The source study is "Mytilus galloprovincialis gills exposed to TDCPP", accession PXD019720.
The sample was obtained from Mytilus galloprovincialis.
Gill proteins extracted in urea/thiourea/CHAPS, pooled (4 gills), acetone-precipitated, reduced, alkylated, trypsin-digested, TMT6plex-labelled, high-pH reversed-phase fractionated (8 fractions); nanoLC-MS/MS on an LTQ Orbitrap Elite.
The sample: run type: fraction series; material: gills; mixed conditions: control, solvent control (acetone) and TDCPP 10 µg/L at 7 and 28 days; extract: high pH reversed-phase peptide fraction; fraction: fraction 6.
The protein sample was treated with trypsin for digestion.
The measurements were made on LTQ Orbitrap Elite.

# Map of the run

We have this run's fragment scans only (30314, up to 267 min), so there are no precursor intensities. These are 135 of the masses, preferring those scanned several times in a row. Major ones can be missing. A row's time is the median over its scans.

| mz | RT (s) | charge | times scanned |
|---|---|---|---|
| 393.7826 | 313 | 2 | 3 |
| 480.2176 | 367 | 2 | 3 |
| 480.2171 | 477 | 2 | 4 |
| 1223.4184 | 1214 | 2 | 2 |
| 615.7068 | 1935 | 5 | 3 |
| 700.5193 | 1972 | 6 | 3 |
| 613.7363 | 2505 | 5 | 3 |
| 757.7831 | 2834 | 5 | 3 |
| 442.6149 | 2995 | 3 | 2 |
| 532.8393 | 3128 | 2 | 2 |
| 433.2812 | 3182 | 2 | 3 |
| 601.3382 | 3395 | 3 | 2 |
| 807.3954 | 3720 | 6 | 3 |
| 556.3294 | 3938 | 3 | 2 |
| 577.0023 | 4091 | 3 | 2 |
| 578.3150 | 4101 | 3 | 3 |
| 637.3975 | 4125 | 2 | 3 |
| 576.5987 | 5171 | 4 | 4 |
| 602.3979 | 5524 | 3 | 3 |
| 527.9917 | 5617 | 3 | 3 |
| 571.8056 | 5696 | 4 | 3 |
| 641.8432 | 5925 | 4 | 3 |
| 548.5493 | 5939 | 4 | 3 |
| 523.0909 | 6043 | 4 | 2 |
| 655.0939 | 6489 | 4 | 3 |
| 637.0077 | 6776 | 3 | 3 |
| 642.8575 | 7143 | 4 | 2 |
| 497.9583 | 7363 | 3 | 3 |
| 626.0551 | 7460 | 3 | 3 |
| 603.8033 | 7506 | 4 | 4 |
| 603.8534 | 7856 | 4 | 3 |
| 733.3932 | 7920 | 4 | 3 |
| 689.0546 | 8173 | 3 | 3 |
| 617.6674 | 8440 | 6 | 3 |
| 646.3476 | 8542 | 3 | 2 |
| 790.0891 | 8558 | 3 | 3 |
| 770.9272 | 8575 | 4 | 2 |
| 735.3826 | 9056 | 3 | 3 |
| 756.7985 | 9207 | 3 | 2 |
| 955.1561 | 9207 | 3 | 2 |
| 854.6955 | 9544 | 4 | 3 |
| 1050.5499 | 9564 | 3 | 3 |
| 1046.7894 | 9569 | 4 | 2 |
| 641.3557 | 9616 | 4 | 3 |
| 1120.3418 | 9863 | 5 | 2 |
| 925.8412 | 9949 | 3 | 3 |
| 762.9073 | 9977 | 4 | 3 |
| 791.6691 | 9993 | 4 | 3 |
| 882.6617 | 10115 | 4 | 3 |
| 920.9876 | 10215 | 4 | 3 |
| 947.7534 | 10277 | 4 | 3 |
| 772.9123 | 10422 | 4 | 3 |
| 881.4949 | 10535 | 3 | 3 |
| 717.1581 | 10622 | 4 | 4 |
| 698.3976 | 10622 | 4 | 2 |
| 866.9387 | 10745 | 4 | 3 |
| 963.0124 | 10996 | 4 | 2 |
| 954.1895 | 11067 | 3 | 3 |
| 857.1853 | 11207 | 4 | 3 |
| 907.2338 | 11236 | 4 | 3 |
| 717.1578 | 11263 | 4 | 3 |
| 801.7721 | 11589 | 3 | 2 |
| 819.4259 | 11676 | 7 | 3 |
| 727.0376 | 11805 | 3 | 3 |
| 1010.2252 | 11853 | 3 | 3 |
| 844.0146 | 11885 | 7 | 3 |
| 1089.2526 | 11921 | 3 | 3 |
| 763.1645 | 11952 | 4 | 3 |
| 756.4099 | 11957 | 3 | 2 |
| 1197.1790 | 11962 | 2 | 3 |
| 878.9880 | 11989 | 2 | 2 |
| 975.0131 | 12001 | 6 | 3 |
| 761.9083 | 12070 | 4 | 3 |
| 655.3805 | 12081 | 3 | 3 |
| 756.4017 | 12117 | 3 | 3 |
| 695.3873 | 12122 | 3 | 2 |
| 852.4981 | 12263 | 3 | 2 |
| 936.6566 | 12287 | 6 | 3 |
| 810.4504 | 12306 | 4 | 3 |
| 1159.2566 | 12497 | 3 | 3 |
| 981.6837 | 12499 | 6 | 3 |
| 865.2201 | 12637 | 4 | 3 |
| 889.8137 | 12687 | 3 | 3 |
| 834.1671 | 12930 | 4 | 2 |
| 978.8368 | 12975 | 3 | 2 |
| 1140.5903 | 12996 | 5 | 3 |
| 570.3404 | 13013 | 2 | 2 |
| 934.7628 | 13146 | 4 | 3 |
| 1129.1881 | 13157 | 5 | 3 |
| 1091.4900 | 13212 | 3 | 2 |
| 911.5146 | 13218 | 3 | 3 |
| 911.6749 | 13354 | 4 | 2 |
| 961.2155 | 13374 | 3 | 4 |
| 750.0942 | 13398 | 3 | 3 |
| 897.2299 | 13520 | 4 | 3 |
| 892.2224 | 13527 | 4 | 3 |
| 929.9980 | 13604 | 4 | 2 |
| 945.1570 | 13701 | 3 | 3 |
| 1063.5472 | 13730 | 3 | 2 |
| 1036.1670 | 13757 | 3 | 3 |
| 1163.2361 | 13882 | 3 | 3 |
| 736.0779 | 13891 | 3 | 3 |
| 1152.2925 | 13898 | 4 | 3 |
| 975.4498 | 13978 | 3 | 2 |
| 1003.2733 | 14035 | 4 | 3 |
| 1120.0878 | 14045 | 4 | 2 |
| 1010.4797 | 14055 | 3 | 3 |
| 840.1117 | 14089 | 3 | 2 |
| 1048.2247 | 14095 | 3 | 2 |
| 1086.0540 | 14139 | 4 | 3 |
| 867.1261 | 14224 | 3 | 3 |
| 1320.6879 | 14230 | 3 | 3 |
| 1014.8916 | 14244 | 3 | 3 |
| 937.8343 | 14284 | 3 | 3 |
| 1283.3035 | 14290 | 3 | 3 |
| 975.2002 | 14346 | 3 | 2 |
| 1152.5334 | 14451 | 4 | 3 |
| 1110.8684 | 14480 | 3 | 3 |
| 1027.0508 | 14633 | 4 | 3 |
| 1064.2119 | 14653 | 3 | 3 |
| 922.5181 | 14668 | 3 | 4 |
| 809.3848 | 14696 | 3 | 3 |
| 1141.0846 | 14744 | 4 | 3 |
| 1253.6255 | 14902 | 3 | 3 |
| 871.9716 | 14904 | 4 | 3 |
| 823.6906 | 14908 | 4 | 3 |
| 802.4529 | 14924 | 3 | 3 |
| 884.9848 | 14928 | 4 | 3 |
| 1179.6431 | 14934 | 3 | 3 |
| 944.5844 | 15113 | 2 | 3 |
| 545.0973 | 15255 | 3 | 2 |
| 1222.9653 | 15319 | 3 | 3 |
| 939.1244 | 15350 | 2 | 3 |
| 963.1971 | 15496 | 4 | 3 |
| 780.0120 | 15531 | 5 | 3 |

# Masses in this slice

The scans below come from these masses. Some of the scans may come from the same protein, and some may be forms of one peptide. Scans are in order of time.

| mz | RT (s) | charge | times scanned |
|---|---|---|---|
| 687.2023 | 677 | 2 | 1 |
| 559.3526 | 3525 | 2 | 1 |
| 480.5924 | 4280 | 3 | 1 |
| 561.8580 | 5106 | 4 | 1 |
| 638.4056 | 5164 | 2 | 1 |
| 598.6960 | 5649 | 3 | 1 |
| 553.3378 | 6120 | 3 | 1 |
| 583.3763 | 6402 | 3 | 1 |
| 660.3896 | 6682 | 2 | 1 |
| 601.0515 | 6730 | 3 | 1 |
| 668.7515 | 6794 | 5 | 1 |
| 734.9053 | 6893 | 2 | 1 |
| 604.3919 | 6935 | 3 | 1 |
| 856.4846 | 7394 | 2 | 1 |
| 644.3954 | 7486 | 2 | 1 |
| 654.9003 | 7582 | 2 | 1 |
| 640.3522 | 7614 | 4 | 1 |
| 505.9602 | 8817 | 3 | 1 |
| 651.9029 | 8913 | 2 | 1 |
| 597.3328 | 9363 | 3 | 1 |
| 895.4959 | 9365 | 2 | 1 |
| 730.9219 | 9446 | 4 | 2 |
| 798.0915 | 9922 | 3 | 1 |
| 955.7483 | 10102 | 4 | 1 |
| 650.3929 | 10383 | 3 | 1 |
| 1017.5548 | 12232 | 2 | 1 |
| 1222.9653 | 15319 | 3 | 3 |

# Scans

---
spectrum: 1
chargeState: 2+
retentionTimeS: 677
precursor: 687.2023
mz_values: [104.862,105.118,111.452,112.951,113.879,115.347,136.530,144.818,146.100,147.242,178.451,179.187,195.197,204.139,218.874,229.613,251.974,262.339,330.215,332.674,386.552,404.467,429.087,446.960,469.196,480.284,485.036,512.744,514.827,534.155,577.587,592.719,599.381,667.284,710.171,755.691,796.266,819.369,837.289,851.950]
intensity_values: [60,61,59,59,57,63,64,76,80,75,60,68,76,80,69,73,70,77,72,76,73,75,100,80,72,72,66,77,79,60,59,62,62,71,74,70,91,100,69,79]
Fragment assignments: no ion series assigned
Candidate peptides: unknown

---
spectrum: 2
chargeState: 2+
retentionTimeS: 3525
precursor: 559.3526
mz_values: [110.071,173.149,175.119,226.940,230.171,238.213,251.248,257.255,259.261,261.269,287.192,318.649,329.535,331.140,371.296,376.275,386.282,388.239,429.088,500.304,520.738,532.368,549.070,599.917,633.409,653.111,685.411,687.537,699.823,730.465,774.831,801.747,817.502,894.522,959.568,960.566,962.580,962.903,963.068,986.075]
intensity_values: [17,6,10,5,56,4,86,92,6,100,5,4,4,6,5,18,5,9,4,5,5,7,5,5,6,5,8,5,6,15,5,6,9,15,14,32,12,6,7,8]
Fragment assignments: y1+ +K[TMT6plex] at 376.275 | y3+ +VG at 532.368 | y4+ +T at 633.409 | y5+ +P at 730.465 | b1+ +[TMT6plex]-G at 287.192 | b2+ +T at 388.239 | b5+ +PTV at 685.411 | intact tag at 230.171
Candidate peptides:
1. [TMT6plex]-GTPTVGK[TMT6plex] 0.90
Protein: Translation initiation factor 4E (MGAL_10B077300, A0A8B6BYL3)

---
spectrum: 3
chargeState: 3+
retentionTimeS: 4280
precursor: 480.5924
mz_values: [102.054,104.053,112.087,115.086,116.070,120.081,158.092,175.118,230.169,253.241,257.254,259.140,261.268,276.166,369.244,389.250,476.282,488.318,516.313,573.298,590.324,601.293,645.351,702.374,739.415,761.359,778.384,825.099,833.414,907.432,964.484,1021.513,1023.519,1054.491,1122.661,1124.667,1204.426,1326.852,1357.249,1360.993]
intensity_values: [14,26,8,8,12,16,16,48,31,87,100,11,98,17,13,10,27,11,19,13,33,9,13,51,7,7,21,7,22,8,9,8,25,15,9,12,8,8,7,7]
Fragment assignments: y1+ +R at 175.118 | y2+ +T at 276.166 | y3+ +I at 389.250 | y4+ +S at 476.282 | y5+ +N at 590.324 | y7+ +GM at 778.384 | y8+ +E at 907.432 | y9+ +F at 1054.491 | b6+ at 964.484 | y1-NH3+ at 158.092 | y2-NH3+ at 259.140 | y5-NH3+ at 573.298 | y7-NH3+ at 761.359 | b2-NH3+ at 516.313 | b3-NH3+ at 645.351 | b4-NH3+ at 702.374 | b5-NH3+ at 833.414 | imm(E) at 102.054 | imm(M) at 104.053 | imm(R-NH3) at 112.087 | imm(F) at 120.081 | intact tag at 230.169
Candidate peptides:
1. [TMT6plex]-RFEGMNSITR 0.99
Protein: Actin-related protein 3 (MGAL_10B075823, A0A8B6HDJ4)

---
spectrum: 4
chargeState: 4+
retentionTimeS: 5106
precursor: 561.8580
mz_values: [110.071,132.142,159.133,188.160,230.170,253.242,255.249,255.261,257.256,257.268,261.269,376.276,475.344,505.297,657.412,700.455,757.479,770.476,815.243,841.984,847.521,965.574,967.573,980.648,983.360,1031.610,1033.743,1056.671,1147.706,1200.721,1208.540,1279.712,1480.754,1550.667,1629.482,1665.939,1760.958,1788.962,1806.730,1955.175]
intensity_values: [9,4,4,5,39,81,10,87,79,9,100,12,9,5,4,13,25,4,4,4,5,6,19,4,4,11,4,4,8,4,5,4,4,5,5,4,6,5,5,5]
Fragment assignments: y1+ +K[TMT6plex] at 376.276 | y2+ +V at 475.344 | y4+ +PQ at 700.455 | y5+ +G at 757.479 | b5+ at 1031.610 | intact tag at 230.170
Candidate peptides:
1. [TMT6plex]-K[TMT6plex]LDTDVK[TMT6plex]GPQVK[TMT6plex] 0.90
Protein: Translation initiation factor 4E (MGAL_10B077300, A0A8B6BYL3)

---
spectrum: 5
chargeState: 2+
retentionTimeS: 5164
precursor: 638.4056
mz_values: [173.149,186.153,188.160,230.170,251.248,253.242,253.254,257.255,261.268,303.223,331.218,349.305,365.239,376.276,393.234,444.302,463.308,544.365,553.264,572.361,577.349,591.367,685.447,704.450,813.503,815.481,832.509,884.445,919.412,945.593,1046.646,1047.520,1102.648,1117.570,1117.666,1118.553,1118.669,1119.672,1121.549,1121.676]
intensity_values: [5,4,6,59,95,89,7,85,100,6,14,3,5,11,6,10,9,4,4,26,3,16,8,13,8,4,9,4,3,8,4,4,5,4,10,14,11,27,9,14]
Fragment assignments: y1+ +K[TMT6plex] at 376.276 | y2+ +S at 463.308 | y3+ +Q at 591.367 | y4+ +I at 704.450 | y5+ +Q at 832.509 | y6+ +L at 945.593 | b1+ +[TMT6plex]-T at 331.218 | b2+ +L at 444.302 | b3+ +Q at 572.361 | b4+ +I at 685.447 | b5+ +Q at 813.503 | y5-NH3+ at 815.481 | a1+ at 303.223 | a3+ at 544.365 | intact tag at 230.170
Candidate peptides:
1. [TMT6plex]-TLQIQSK[TMT6plex] 0.99
Protein: Uncharacterized protein (MGAL_10B058180, A0A8B6GBU1)

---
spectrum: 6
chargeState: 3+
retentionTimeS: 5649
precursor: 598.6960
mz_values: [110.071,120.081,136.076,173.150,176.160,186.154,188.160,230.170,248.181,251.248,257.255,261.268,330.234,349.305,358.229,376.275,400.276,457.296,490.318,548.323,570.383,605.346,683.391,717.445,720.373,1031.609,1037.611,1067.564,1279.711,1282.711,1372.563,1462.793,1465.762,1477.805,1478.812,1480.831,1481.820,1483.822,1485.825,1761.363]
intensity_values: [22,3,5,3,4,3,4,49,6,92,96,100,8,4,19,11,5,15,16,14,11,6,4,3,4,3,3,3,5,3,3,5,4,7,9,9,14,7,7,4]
Fragment assignments: y1+ +K[TMT6plex] at 376.275 | y2+ +N at 490.318 | y3+ +D at 605.346 | y4+ +D at 720.373 | b1+ +[TMT6plex]-Q at 358.229 | b2+ +V at 457.296 | b3+ +L at 570.383 | b4+ +F at 717.445 | a1+ at 330.234 | imm(F) at 120.081 | intact tag at 230.170
Candidate peptides:
1. [TMT6plex]-QVLFK[TMT6plex]DDNK[TMT6plex] 0.99
Protein: Golgi integral membrane protein 4 (MGAL_10B053528, A0A8B6G3G3)

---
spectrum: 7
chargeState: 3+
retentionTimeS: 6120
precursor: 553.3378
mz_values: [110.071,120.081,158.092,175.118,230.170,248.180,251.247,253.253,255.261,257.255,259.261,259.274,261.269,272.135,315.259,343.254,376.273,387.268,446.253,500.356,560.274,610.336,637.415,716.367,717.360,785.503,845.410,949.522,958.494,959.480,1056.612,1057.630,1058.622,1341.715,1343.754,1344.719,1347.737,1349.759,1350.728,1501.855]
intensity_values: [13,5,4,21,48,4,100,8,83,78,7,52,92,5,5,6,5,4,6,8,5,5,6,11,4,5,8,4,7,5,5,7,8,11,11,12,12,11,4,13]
Fragment assignments: y1+ +R at 175.118 | y5+ at 560.274 | y7+ +GV at 716.367 | y8+ +E at 845.410 | y9+ +L at 958.494 | b1+ +[TMT6plex]-L at 343.254 | y1-NH3+ at 158.092 | y2-NH3+ at 272.135 | a1+ at 315.259 | intact tag at 230.170
Candidate peptides:
1. [TMT6plex]-LK[TMT6plex]LEGVDVGNR 0.90
Protein: Tetratricopeptide repeat protein 38 (MGAL_10B010640, A0A8B6H1I0)

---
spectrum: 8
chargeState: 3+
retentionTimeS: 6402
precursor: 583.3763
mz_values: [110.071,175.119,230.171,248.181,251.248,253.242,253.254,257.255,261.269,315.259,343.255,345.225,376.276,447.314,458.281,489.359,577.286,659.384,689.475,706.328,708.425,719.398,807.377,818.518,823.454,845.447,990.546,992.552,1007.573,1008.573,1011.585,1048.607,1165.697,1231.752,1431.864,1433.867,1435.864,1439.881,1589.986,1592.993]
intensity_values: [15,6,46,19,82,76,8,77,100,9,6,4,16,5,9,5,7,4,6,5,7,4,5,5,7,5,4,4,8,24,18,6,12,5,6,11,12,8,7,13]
Fragment assignments: y1+ +K[TMT6plex] at 376.276 | y2+ +L at 489.359 | y4+ +SL at 689.475 | y5+ +E at 818.518 | y7+ +TE at 1048.607 | b1+ +[TMT6plex]-L at 343.255 | a1+ at 315.259 | intact tag at 230.171
Candidate peptides:
1. [TMT6plex]-LK[TMT6plex]TEESLLK[TMT6plex] 0.90
Protein: Eukaryotic translation initiation factor 2A (MGAL_10B076953, A0A8B6EZ91)

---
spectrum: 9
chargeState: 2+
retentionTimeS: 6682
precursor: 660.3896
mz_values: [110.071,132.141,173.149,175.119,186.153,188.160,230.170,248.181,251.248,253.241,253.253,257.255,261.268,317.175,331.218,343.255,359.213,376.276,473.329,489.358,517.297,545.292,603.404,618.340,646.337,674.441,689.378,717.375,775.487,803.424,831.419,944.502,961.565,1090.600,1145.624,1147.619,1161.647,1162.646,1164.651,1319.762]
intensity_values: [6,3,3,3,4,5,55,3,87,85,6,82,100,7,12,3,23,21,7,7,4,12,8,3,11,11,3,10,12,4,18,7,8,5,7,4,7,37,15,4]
Fragment assignments: y1+ +K[TMT6plex] at 376.276 | y2+ +L at 489.358 | y3+ +N at 603.404 | y4+ +A at 674.441 | y5+ +T at 775.487 | y6+ +W at 961.565 | b1+ +[TMT6plex]-E at 359.213 | b2+ +W at 545.292 | b3+ +T at 646.337 | b4+ +A at 717.375 | b5+ +N at 831.419 | b6+ +L at 944.502 | a1+ at 331.218 | a2+ at 517.297 | a3+ at 618.340 | a4+ at 689.378 | a5+ at 803.424 | intact tag at 230.170
Candidate peptides:
1. [TMT6plex]-EWTANLK[TMT6plex] 0.99
Protein: Translation initiation factor 4E (MGAL_10B077300, A0A8B6BYL3)

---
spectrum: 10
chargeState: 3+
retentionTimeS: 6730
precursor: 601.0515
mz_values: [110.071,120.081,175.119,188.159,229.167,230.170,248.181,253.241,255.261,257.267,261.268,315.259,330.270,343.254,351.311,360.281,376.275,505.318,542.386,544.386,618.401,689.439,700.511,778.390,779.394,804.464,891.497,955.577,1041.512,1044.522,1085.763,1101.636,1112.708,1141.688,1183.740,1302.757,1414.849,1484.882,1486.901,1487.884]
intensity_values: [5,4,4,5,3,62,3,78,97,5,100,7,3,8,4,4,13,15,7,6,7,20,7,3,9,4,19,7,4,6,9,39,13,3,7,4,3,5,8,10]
Fragment assignments: y1+ +K[TMT6plex] at 376.275 | y2+ +E at 505.318 | y3+ +I at 618.401 | y4+ +A at 689.439 | y5+ +D at 804.464 | y6+ +S at 891.497 | y8+ +PI at 1101.636 | b1+ +[TMT6plex]-L at 343.254 | b2+ +K[TMT6plex] at 700.511 | b6+ at 1112.708 | b7+ +A at 1183.740 | a1+ at 315.259 | intact tag at 230.170
Candidate peptides:
1. [TMT6plex]-LK[TMT6plex]PISDAIEK[TMT6plex] 0.99
Protein: Uncharacterized protein (MGAL_10B032349, A0A8B6FAJ5)

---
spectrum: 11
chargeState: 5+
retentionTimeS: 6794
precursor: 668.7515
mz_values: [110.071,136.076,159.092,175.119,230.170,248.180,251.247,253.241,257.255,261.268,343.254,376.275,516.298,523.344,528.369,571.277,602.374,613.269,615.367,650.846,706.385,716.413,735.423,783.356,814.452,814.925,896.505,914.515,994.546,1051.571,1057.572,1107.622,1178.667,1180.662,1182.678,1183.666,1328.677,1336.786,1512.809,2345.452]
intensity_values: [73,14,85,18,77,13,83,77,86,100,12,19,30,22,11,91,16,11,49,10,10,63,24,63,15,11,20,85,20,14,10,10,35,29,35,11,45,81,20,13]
Fragment assignments: y1+ +R at 175.119 | y4+ +HMQ at 571.277 | y6+ +PD at 783.356 | y10++ at 706.385 | y11+ +T at 1512.809 | b3+ +[TMT6plex]-QGT at 516.298 | b4+ +V at 615.367 | b5+ +T at 716.413 | b7+ +PT at 914.515 | b8+ +H at 1051.571 | b10+ +YN at 1328.677 | b7-H2O+ at 896.505 | internal GLK[TMT6plex] at 528.369 | internal PTHYN at 613.269 | imm(H) at 110.071 | imm(Y) at 136.076 | imm(W) at 159.092 | intact tag at 230.170
Candidate peptides:
1. [TMT6plex]-QGTVTPTHYNVVWDTTGLK[TMT6plex]PDHMQR 0.90
Protein: Aubergine (MGAL_10B073040, A0A8B6G8F3)
Likely also present: [TMT6plex]-LSATPDFK[TMT6plex] (2+, m/z 668.90): y1+ at 376.275 | y2+ at 523.344 | b4+ at 602.374 | y4+ at 735.423 | b6+ at 814.452 | y7+ at 994.546

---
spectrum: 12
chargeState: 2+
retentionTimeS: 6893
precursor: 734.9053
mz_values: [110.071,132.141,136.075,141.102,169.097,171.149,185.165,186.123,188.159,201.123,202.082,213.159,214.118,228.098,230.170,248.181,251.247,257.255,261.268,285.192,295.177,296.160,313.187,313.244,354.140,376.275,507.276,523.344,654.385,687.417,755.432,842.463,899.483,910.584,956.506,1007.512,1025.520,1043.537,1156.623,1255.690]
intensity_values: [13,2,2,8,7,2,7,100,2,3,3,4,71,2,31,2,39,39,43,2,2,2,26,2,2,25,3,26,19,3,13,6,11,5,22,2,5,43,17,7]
Fragment assignments: y1+ +K[TMT6plex] at 376.275 | y2+ +F at 523.344 | y3+ +M at 654.385 | y4+ +T at 755.432 | y5+ +S at 842.463 | y6+ +G at 899.483 | y7+ +G at 956.506 | y8+ +S at 1043.537 | y9+ +L at 1156.623 | y10+ +V at 1255.690 | b2+ +NV at 214.118 | b3+ +V at 313.187 | y8-H2O+ at 1025.520 | b3-H2O+ at 295.177 | b3-NH3+ at 296.160 | a2+ at 186.123 | a3+ at 285.192 | internal VL-CO at 185.165 | internal LS at 201.123 | internal SGG at 202.082 | internal VL at 213.159 | intact tag at 230.170
Candidate peptides:
1. NVVLSGGSTMFK[TMT6plex] 0.99
Protein: Actin-related protein 3 (MGAL_10B075823, A0A8B6HDJ4)

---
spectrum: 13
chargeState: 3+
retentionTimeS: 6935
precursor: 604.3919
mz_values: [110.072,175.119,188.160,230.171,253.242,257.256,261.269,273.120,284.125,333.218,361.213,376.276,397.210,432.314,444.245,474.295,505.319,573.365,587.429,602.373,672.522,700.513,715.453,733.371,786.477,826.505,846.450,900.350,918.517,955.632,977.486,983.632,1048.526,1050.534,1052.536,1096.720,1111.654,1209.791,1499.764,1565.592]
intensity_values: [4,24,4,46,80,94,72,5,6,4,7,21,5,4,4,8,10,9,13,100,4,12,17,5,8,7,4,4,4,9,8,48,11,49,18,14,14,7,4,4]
Fragment assignments: y1+ +K[TMT6plex] at 376.276 | y2+ +E at 505.319 | y3+ +P at 602.373 | y4+ +I at 715.453 | y8+ at 1111.654 | b1+ +[TMT6plex]-K[TMT6plex] at 587.429 | b2+ +L at 700.513 | b5+ +PGE at 983.632 | b6+ +I at 1096.720 | b7+ +I at 1209.791 | a2+ at 672.522 | a5+ at 955.632 | internal PGE at 284.125 | internal LPGE at 397.210 | intact tag at 230.171
Candidate peptides:
1. [TMT6plex]-K[TMT6plex]LPGEIIPEK[TMT6plex] 0.99
Protein: CS domain-containing protein (MGAL_10B004793, A0A8B6DIV7)

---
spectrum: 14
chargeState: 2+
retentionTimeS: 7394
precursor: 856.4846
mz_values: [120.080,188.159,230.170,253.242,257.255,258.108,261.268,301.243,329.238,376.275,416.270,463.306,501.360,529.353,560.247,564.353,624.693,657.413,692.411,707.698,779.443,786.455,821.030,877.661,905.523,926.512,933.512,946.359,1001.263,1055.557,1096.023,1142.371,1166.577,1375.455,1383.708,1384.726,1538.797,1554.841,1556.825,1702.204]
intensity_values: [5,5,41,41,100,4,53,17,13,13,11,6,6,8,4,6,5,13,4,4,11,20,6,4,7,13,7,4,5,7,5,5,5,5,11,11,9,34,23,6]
Fragment assignments: y1+ +K[TMT6plex] at 376.275 | y2+ +S at 463.306 | y3+ +T at 564.353 | y4+ +Q at 692.411 | y5+ +S at 779.443 | y6+ +F at 926.512 | y7+ +E at 1055.557 | b1+ +[TMT6plex]-V at 329.238 | b2+ +S at 416.270 | b3+ +L at 529.353 | b4+ +Q at 657.413 | b5+ +E at 786.455 | b6+ +F at 933.512 | y8-NH3+ at 1166.577 | a1+ at 301.243 | a3+ at 501.360 | a6+ at 905.523 | imm(F) at 120.080 | intact tag at 230.170
Candidate peptides:
1. [TMT6plex]-VSLQEFSQTSK[TMT6plex] 0.99
Protein: EF-hand domain-containing protein (MGAL_10B077379, A0A8B6GMK6)

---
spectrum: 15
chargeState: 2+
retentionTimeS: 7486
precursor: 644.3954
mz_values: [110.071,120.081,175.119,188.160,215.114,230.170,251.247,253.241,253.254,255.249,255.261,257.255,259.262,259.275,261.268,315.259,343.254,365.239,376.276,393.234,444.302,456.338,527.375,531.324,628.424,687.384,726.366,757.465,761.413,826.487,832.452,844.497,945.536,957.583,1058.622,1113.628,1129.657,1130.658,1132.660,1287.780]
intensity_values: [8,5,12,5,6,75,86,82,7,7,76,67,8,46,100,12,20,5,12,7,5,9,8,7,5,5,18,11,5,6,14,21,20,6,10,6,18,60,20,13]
Fragment assignments: y1+ +R at 175.119 | y5+ at 531.324 | y7+ +TE at 761.413 | y8+ +A at 832.452 | y9+ +I at 945.536 | b1+ +[TMT6plex]-L at 343.254 | b2+ +I at 456.338 | b3+ +A at 527.375 | b4+ +T at 628.424 | b5+ +E at 757.465 | b6+ +S at 844.497 | b7+ +L at 957.583 | y2-NH3+ at 215.114 | b6-H2O+ at 826.487 | a1+ at 315.259 | parent+ at 1287.780 | intact tag at 230.170
Candidate peptides:
1. [TMT6plex]-LIATESLVGR 0.99
Protein: Signal transducer and activator of transcription 5B (MGAL_10B093427, A0A8B6GJB8)

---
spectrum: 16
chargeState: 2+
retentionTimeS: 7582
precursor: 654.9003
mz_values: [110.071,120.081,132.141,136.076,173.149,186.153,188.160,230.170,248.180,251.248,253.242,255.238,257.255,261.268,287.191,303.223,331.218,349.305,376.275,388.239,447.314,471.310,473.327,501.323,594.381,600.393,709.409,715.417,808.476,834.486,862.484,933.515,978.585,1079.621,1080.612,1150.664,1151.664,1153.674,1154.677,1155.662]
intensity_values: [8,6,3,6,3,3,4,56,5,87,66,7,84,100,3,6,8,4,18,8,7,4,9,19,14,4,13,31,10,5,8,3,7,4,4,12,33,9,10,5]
Fragment assignments: y1+ +K[TMT6plex] at 376.275 | y2+ +A at 447.314 | y3+ +F at 594.381 | y4+ +D at 709.409 | y5+ +V at 808.476 | y7+ +GL at 978.585 | b1+ +[TMT6plex]-T at 331.218 | b2+ +G at 388.239 | b3+ +L at 501.323 | b4+ +V at 600.393 | b5+ +D at 715.417 | b6+ +F at 862.484 | b7+ +A at 933.515 | a1+ at 303.223 | a3+ at 473.327 | imm(F) at 120.081 | intact tag at 230.170
Candidate peptides:
1. [TMT6plex]-TGLVDFAK[TMT6plex] 0.99
Protein: Bifunctional purine biosynthesis protein ATIC (MGAL_10B056765, A0A8B6CPA4)

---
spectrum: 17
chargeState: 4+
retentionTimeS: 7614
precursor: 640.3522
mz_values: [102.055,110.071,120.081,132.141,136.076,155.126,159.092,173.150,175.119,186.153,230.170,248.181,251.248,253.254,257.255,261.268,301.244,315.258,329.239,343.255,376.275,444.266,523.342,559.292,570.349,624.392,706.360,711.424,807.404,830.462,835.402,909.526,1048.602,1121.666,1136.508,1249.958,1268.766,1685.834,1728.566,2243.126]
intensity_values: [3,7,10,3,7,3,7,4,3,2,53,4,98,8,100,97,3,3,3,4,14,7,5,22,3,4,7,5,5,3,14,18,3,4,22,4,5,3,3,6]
Fragment assignments: y1+ +K[TMT6plex] at 376.275 | y2+ +F at 523.342 | y3+ +T at 624.392 | y4+ +S at 711.424 | y6+ +PT at 909.526 | b1+ +[TMT6plex]-V at 329.239 | b2+ +D at 444.266 | b3+ +D at 559.292 | b4+ +F at 706.360 | b5+ +E at 835.402 | b7+ +WD at 1136.508 | y7-NH3+ at 1048.602 | a1+ at 301.244 | a5+ at 807.404 | imm(E) at 102.055 | imm(F) at 120.081 | imm(W) at 159.092 | intact tag at 230.170
Candidate peptides:
1. [TMT6plex]-VDDFEWDK[TMT6plex]RPTSTFK[TMT6plex] 0.99
Protein: Aubergine (MGAL_10B073040, A0A8B6G8F3)

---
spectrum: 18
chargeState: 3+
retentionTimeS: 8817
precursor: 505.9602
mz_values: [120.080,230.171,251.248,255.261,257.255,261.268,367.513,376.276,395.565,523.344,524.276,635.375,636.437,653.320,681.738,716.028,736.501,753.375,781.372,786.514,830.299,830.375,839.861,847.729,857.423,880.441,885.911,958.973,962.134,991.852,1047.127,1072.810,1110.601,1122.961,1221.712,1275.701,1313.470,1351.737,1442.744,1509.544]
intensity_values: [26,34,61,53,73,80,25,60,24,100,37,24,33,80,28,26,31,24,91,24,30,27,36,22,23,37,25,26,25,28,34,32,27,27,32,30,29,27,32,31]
Fragment assignments: y1+ +K[TMT6plex] at 376.276 | y2+ +F at 523.344 | y3+ +I at 636.437 | b2+ +[TMT6plex]-YM at 524.276 | b3+ +E at 653.320 | b4+ +Q at 781.372 | b5+ +V at 880.441 | imm(F) at 120.080 | intact tag at 230.171
Candidate peptides:
1. [TMT6plex]-YMEQVIFK[TMT6plex] 0.99
Protein: Actin-related protein 3 (MGAL_10B075823, A0A8B6HDJ4)

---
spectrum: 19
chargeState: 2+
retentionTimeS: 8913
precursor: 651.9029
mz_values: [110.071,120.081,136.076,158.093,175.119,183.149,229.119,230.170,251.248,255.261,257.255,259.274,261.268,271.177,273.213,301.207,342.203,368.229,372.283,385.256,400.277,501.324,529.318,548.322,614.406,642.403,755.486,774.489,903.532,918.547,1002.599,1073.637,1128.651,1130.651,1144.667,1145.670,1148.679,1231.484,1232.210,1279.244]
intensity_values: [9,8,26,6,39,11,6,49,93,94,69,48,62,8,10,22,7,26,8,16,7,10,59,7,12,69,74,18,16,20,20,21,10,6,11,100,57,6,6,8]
Fragment assignments: y1+ +R at 175.119 | y3+ +PI at 385.256 | y4+ +Y at 548.322 | y6+ +LL at 774.489 | y7+ +E at 903.532 | y8+ +V at 1002.599 | b1+ +[TMT6plex]-A at 301.207 | b2+ +V at 400.277 | b3+ +E at 529.318 | b4+ +L at 642.403 | b5+ +L at 755.486 | b6+ +Y at 918.547 | y1-NH3+ at 158.093 | y2-NH3+ at 271.177 | y3-NH3+ at 368.229 | a1+ at 273.213 | a2+ at 372.283 | a3+ at 501.324 | a4+ at 614.406 | internal VEL at 342.203 | imm(Y) at 136.076 | intact tag at 230.170
Candidate peptides:
1. [TMT6plex]-AVELLYPIR 0.99
Protein: Tetratricopeptide repeat protein 38 (MGAL_10B010640, A0A8B6H1I0)

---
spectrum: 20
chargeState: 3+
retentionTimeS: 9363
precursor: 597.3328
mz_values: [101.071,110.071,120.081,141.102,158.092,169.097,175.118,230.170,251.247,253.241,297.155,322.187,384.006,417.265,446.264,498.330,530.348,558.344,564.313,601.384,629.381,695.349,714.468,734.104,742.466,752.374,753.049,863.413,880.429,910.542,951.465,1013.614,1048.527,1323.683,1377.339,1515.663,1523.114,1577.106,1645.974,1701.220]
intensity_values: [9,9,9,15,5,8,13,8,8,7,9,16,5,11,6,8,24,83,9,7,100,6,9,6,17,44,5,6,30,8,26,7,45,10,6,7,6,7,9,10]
Fragment assignments: y1+ +R at 175.118 | y2+ +F at 322.187 | y4+ +IE at 564.313 | y5+ +M at 695.349 | y6+ +G at 752.374 | y7+ +Q at 880.429 | y8+ +A at 951.465 | y9+ +P at 1048.527 | b3+ +[TMT6plex]-SQI at 558.344 | b4+ +A at 629.381 | b5+ +I at 742.466 | b7+ +PA at 910.542 | y1-NH3+ at 158.092 | y7-NH3+ at 863.413 | a2+ at 417.265 | a3+ at 530.348 | a4+ at 601.384 | a5+ at 714.468 | internal PA-CO at 141.102 | internal PA at 169.097 | internal PAQ at 297.155 | imm(Q) at 101.071 | imm(F) at 120.081 | intact tag at 230.170
Candidate peptides:
1. [TMT6plex]-SQIAIPAQGMIEFR 0.99
Protein: Uncharacterized protein (MGAL_10B058180, A0A8B6GBU1)

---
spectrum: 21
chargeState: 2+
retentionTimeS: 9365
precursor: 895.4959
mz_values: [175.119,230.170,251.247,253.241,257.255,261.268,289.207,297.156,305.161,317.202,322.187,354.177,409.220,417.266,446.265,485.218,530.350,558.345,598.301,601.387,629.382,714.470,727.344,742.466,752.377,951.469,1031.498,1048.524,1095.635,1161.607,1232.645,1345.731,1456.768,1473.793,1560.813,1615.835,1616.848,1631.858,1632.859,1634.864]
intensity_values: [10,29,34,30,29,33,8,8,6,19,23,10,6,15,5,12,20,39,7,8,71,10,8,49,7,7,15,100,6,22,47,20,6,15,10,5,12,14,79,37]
The same neutral mass as scan 20, at another charge and at about the same time. The peaks in common include that scan's b3+, b4+, b5+, y1+, y2+, y6+, y8+ and y9+.
Fragment assignments: y1+ +R at 175.119 | y2+ +F at 322.187 | y6+ at 752.377 | y8+ +AQ at 951.469 | y9+ +P at 1048.524 | y10+ +I at 1161.607 | y11+ +A at 1232.645 | y12+ +I at 1345.731 | y13+ +Q at 1473.793 | b1+ +[TMT6plex]-S at 317.202 | b3+ +QI at 558.345 | b4+ +A at 629.382 | b5+ +I at 742.466 | b9+ at 1095.635 | y2-NH3+ at 305.161 | y9-NH3+ at 1031.498 | y13-NH3+ at 1456.768 | a1+ at 289.207 | a2+ at 417.266 | a3+ at 530.350 | a4+ at 601.387 | a5+ at 714.470 | internal PAQ at 297.156 | internal PAQG at 354.177 | internal PAQGM at 485.218 | internal PAQGMI at 598.301 | intact tag at 230.170
Candidate peptides:
1. [TMT6plex]-SQIAIPAQGMIEFR 0.99
Protein: Uncharacterized protein (MGAL_10B058180, A0A8B6GBU1)

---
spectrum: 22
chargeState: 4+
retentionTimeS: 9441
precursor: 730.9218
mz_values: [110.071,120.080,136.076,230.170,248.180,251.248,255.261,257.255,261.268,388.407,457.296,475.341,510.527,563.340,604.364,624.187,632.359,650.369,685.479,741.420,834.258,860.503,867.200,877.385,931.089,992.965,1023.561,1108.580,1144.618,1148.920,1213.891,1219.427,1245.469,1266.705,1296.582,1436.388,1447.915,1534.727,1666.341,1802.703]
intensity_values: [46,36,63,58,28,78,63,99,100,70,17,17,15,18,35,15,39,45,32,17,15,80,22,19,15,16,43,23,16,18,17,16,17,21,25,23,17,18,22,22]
Fragment assignments: no ion series assigned
Candidate peptides: none found

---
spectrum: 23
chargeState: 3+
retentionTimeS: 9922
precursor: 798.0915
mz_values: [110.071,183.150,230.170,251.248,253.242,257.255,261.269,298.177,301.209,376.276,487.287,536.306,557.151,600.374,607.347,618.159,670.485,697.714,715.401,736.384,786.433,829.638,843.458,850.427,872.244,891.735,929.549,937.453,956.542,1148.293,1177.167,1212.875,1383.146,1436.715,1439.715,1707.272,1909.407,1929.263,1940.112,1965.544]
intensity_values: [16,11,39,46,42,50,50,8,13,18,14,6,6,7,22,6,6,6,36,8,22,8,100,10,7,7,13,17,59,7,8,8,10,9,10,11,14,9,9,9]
Fragment assignments: y1+ +K[TMT6plex] at 376.276 | y2+ +C[Carbamidomethyl] at 536.306 | y3+ +A at 607.347 | y4+ +E at 736.384 | y5+ +N at 850.427 | y6+ +S at 937.453 | y11+ at 1436.715 | b1+ +[TMT6plex]-A at 301.209 | b2+ +W at 487.287 | b3+ +I at 600.374 | b4+ +D at 715.401 | b5+ +A at 786.433 | b6+ +G at 843.458 | b7+ +L at 956.542 | internal PLS at 298.177 | intact tag at 230.170
Candidate peptides:
1. [TMT6plex]-AWIDAGLPLSTTSNEAC[Carbamidomethyl]K[TMT6plex] 0.99
Protein: Tetratricopeptide repeat protein 38 (MGAL_10B010640, A0A8B6H1I0)

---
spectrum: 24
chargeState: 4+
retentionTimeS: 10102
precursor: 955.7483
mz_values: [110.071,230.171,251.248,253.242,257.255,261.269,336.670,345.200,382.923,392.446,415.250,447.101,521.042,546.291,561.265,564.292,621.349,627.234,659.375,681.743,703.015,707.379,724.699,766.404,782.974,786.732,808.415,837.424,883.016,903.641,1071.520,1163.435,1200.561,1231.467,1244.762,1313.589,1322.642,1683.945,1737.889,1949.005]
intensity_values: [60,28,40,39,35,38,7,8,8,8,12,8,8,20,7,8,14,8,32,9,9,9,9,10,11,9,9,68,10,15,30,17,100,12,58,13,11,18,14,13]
Fragment assignments: y4+ at 903.641 | y7+ +PED at 1244.762 | y11+ at 1683.945 | b1+ +[TMT6plex]-D at 345.200 | b3+ +YL at 621.349 | b5+ +TD at 837.424 | b7+ +FS at 1071.520 | b8+ +E at 1200.561 | imm(H) at 110.071 | intact tag at 230.171
Candidate peptides:
1. [TMT6plex]-DYLTDFSEHYASLGPPNPDNLPEDGK[TMT6plex]LK[TMT6plex] 0.90
Protein: Uncharacterized protein (MGAL_10B058180, A0A8B6GBU1)

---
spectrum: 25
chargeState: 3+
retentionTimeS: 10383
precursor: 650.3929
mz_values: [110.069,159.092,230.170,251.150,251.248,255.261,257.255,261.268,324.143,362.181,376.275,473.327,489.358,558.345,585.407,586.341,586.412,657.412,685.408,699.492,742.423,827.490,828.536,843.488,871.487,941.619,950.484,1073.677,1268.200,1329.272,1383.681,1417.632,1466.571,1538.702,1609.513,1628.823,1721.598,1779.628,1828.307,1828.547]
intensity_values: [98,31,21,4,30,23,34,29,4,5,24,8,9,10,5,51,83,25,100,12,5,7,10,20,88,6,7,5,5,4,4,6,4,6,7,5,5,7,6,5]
Fragment assignments: y1+ +K[TMT6plex] at 376.275 | y2+ +L at 489.358 | y3+ +P at 586.412 | y4+ +I at 699.492 | y5+ +E at 828.536 | y6+ +L at 941.619 | b4+ at 586.341 | b5+ +V at 685.408 | b6+ +W at 871.487 | a4+ at 558.345 | a5+ at 657.412 | a6+ at 843.488 | internal HL at 251.150 | internal WH at 324.143 | imm(H) at 110.069 | imm(W) at 159.092 | intact tag at 230.170
Candidate peptides:
1. [TMT6plex]-LGGEVWHLEIPLK[TMT6plex] 0.99
Protein: Aubergine (MGAL_10B073040, A0A8B6G8F3)

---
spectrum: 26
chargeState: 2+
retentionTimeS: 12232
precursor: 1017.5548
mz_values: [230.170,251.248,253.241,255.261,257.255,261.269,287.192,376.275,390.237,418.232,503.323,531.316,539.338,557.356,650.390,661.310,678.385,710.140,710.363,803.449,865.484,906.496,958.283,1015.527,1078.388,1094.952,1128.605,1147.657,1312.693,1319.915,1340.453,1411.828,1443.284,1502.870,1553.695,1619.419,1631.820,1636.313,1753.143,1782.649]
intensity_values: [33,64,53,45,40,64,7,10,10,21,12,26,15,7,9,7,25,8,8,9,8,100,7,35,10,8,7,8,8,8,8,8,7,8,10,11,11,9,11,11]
Fragment assignments: y1+ +K[TMT6plex] at 376.275 | y2+ +Y at 539.338 | y4+ +TY at 803.449 | y6+ +PD at 1015.527 | y7+ +I at 1128.605 | b1+ +[TMT6plex]-G at 287.192 | b2+ +M at 418.232 | b3+ +L at 531.316 | b4+ +F at 678.385 | b6+ +LD at 906.496 | a2+ at 390.237 | a3+ at 503.323 | a4+ at 650.390 | intact tag at 230.170
Candidate peptides:
1. [TMT6plex]-GMLFLDIPDTYYK[TMT6plex] 0.99
Protein: 4-hydroxyphenylpyruvate dioxygenase (MGAL_10B086676, A0A8B6BF89)

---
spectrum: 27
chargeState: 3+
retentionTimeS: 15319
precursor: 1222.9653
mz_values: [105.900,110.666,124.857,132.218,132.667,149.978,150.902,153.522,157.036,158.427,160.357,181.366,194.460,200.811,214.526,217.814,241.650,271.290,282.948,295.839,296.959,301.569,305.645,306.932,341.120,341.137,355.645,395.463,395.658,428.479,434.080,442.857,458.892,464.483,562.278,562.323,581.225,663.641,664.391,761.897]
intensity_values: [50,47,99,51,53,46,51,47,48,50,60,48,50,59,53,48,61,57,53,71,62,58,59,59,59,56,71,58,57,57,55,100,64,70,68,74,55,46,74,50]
Fragment assignments: no ion series assigned
Candidate peptides: not identified

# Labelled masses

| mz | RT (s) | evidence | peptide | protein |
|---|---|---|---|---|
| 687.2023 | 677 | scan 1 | unknown | - |
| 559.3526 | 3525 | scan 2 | [TMT6plex]-GTPTVGK[TMT6plex] | Translation initiation factor 4E (A0A8B6BYL3) |
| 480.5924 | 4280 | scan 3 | [TMT6plex]-RFEGMNSITR | Actin-related protein 3 (A0A8B6HDJ4) |
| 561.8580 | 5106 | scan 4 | [TMT6plex]-K[TMT6plex]LDTDVK[TMT6plex]GPQVK[TMT6plex] | Translation initiation factor 4E (A0A8B6BYL3) |
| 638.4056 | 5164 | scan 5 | [TMT6plex]-TLQIQSK[TMT6plex] | Uncharacterized protein (A0A8B6GBU1) |
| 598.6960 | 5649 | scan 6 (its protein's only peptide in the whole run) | [TMT6plex]-QVLFK[TMT6plex]DDNK[TMT6plex] | Golgi integral membrane protein 4 (A0A8B6G3G3) (rests on one peptide) |
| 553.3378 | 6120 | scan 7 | [TMT6plex]-LK[TMT6plex]LEGVDVGNR | Tetratricopeptide repeat protein 38 (A0A8B6H1I0) |
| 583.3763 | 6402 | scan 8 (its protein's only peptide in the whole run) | [TMT6plex]-LK[TMT6plex]TEESLLK[TMT6plex] | Eukaryotic translation initiation factor 2A (A0A8B6EZ91) (rests on one peptide) |
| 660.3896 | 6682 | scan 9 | [TMT6plex]-EWTANLK[TMT6plex] | Translation initiation factor 4E (A0A8B6BYL3) |
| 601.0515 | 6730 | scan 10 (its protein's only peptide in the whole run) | [TMT6plex]-LK[TMT6plex]PISDAIEK[TMT6plex] | Uncharacterized protein (A0A8B6FAJ5) (rests on one peptide) |
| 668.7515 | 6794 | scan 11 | [TMT6plex]-QGTVTPTHYNVVWDTTGLK[TMT6plex]PDHMQR | Aubergine (A0A8B6G8F3) |
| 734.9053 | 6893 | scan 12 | NVVLSGGSTMFK[TMT6plex] | Actin-related protein 3 (A0A8B6HDJ4) |
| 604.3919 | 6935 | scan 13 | [TMT6plex]-K[TMT6plex]LPGEIIPEK[TMT6plex] | CS domain-containing protein (A0A8B6DIV7) |
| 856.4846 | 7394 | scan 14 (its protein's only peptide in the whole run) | [TMT6plex]-VSLQEFSQTSK[TMT6plex] | EF-hand domain-containing protein (A0A8B6GMK6) (rests on one peptide) |
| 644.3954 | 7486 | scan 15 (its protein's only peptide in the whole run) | [TMT6plex]-LIATESLVGR | Signal transducer and activator of transcription 5B (A0A8B6GJB8) (rests on one peptide) |
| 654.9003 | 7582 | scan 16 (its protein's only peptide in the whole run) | [TMT6plex]-TGLVDFAK[TMT6plex] | Bifunctional purine biosynthesis protein ATIC (A0A8B6CPA4) (rests on one peptide) |
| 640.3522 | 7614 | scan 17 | [TMT6plex]-VDDFEWDK[TMT6plex]RPTSTFK[TMT6plex] | Aubergine (A0A8B6G8F3) |
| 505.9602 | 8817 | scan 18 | [TMT6plex]-YMEQVIFK[TMT6plex] | Actin-related protein 3 (A0A8B6HDJ4) |
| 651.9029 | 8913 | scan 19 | [TMT6plex]-AVELLYPIR | Tetratricopeptide repeat protein 38 (A0A8B6H1I0) |
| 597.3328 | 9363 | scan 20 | [TMT6plex]-SQIAIPAQGMIEFR | Uncharacterized protein (A0A8B6GBU1) |
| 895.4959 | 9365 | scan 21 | [TMT6plex]-SQIAIPAQGMIEFR | Uncharacterized protein (A0A8B6GBU1) |
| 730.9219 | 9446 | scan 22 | unknown | - |
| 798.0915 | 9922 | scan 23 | [TMT6plex]-AWIDAGLPLSTTSNEAC[Carbamidomethyl]K[TMT6plex] | Tetratricopeptide repeat protein 38 (A0A8B6H1I0) |
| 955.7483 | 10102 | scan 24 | [TMT6plex]-DYLTDFSEHYASLGPPNPDNLPEDGK[TMT6plex]LK[TMT6plex] | Uncharacterized protein (A0A8B6GBU1) |
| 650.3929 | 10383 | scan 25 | [TMT6plex]-LGGEVWHLEIPLK[TMT6plex] | Aubergine (A0A8B6G8F3) |
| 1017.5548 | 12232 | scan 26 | [TMT6plex]-GMLFLDIPDTYYK[TMT6plex] | 4-hydroxyphenylpyruvate dioxygenase (A0A8B6BF89) |
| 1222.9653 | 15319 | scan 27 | unknown | - |

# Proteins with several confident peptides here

- Scans 2, 4 and 9: 3 peptides of Translation initiation factor 4E (MGAL_10B077300, A0A8B6BYL3). These scans cover residues 176-182, 649-660 and 741-747 of its 903 residues.
- Scans 3, 12 and 18: 3 peptides of Actin-related protein 3 (MGAL_10B075823, A0A8B6HDJ4). These scans cover residues 99-106, 262-271 and 325-336 of its 425 residues.
- Scans 5, 20, 21 and 24: 3 peptides of Uncharacterized protein (MGAL_10B058180, A0A8B6GBU1). These scans cover residues 125-131, 172-199 and 236-249 of its 351 residues.
- Scans 7, 19 and 23: 3 peptides of Tetratricopeptide repeat protein 38 (MGAL_10B010640, A0A8B6H1I0). These scans cover residues 10-27, 300-310 and 393-401 of its 467 residues.
- Scans 11, 17 and 25: 3 peptides of Aubergine (MGAL_10B073040, A0A8B6G8F3). These scans cover residues 329-343, 623-635 and 856-880 of its 931 residues.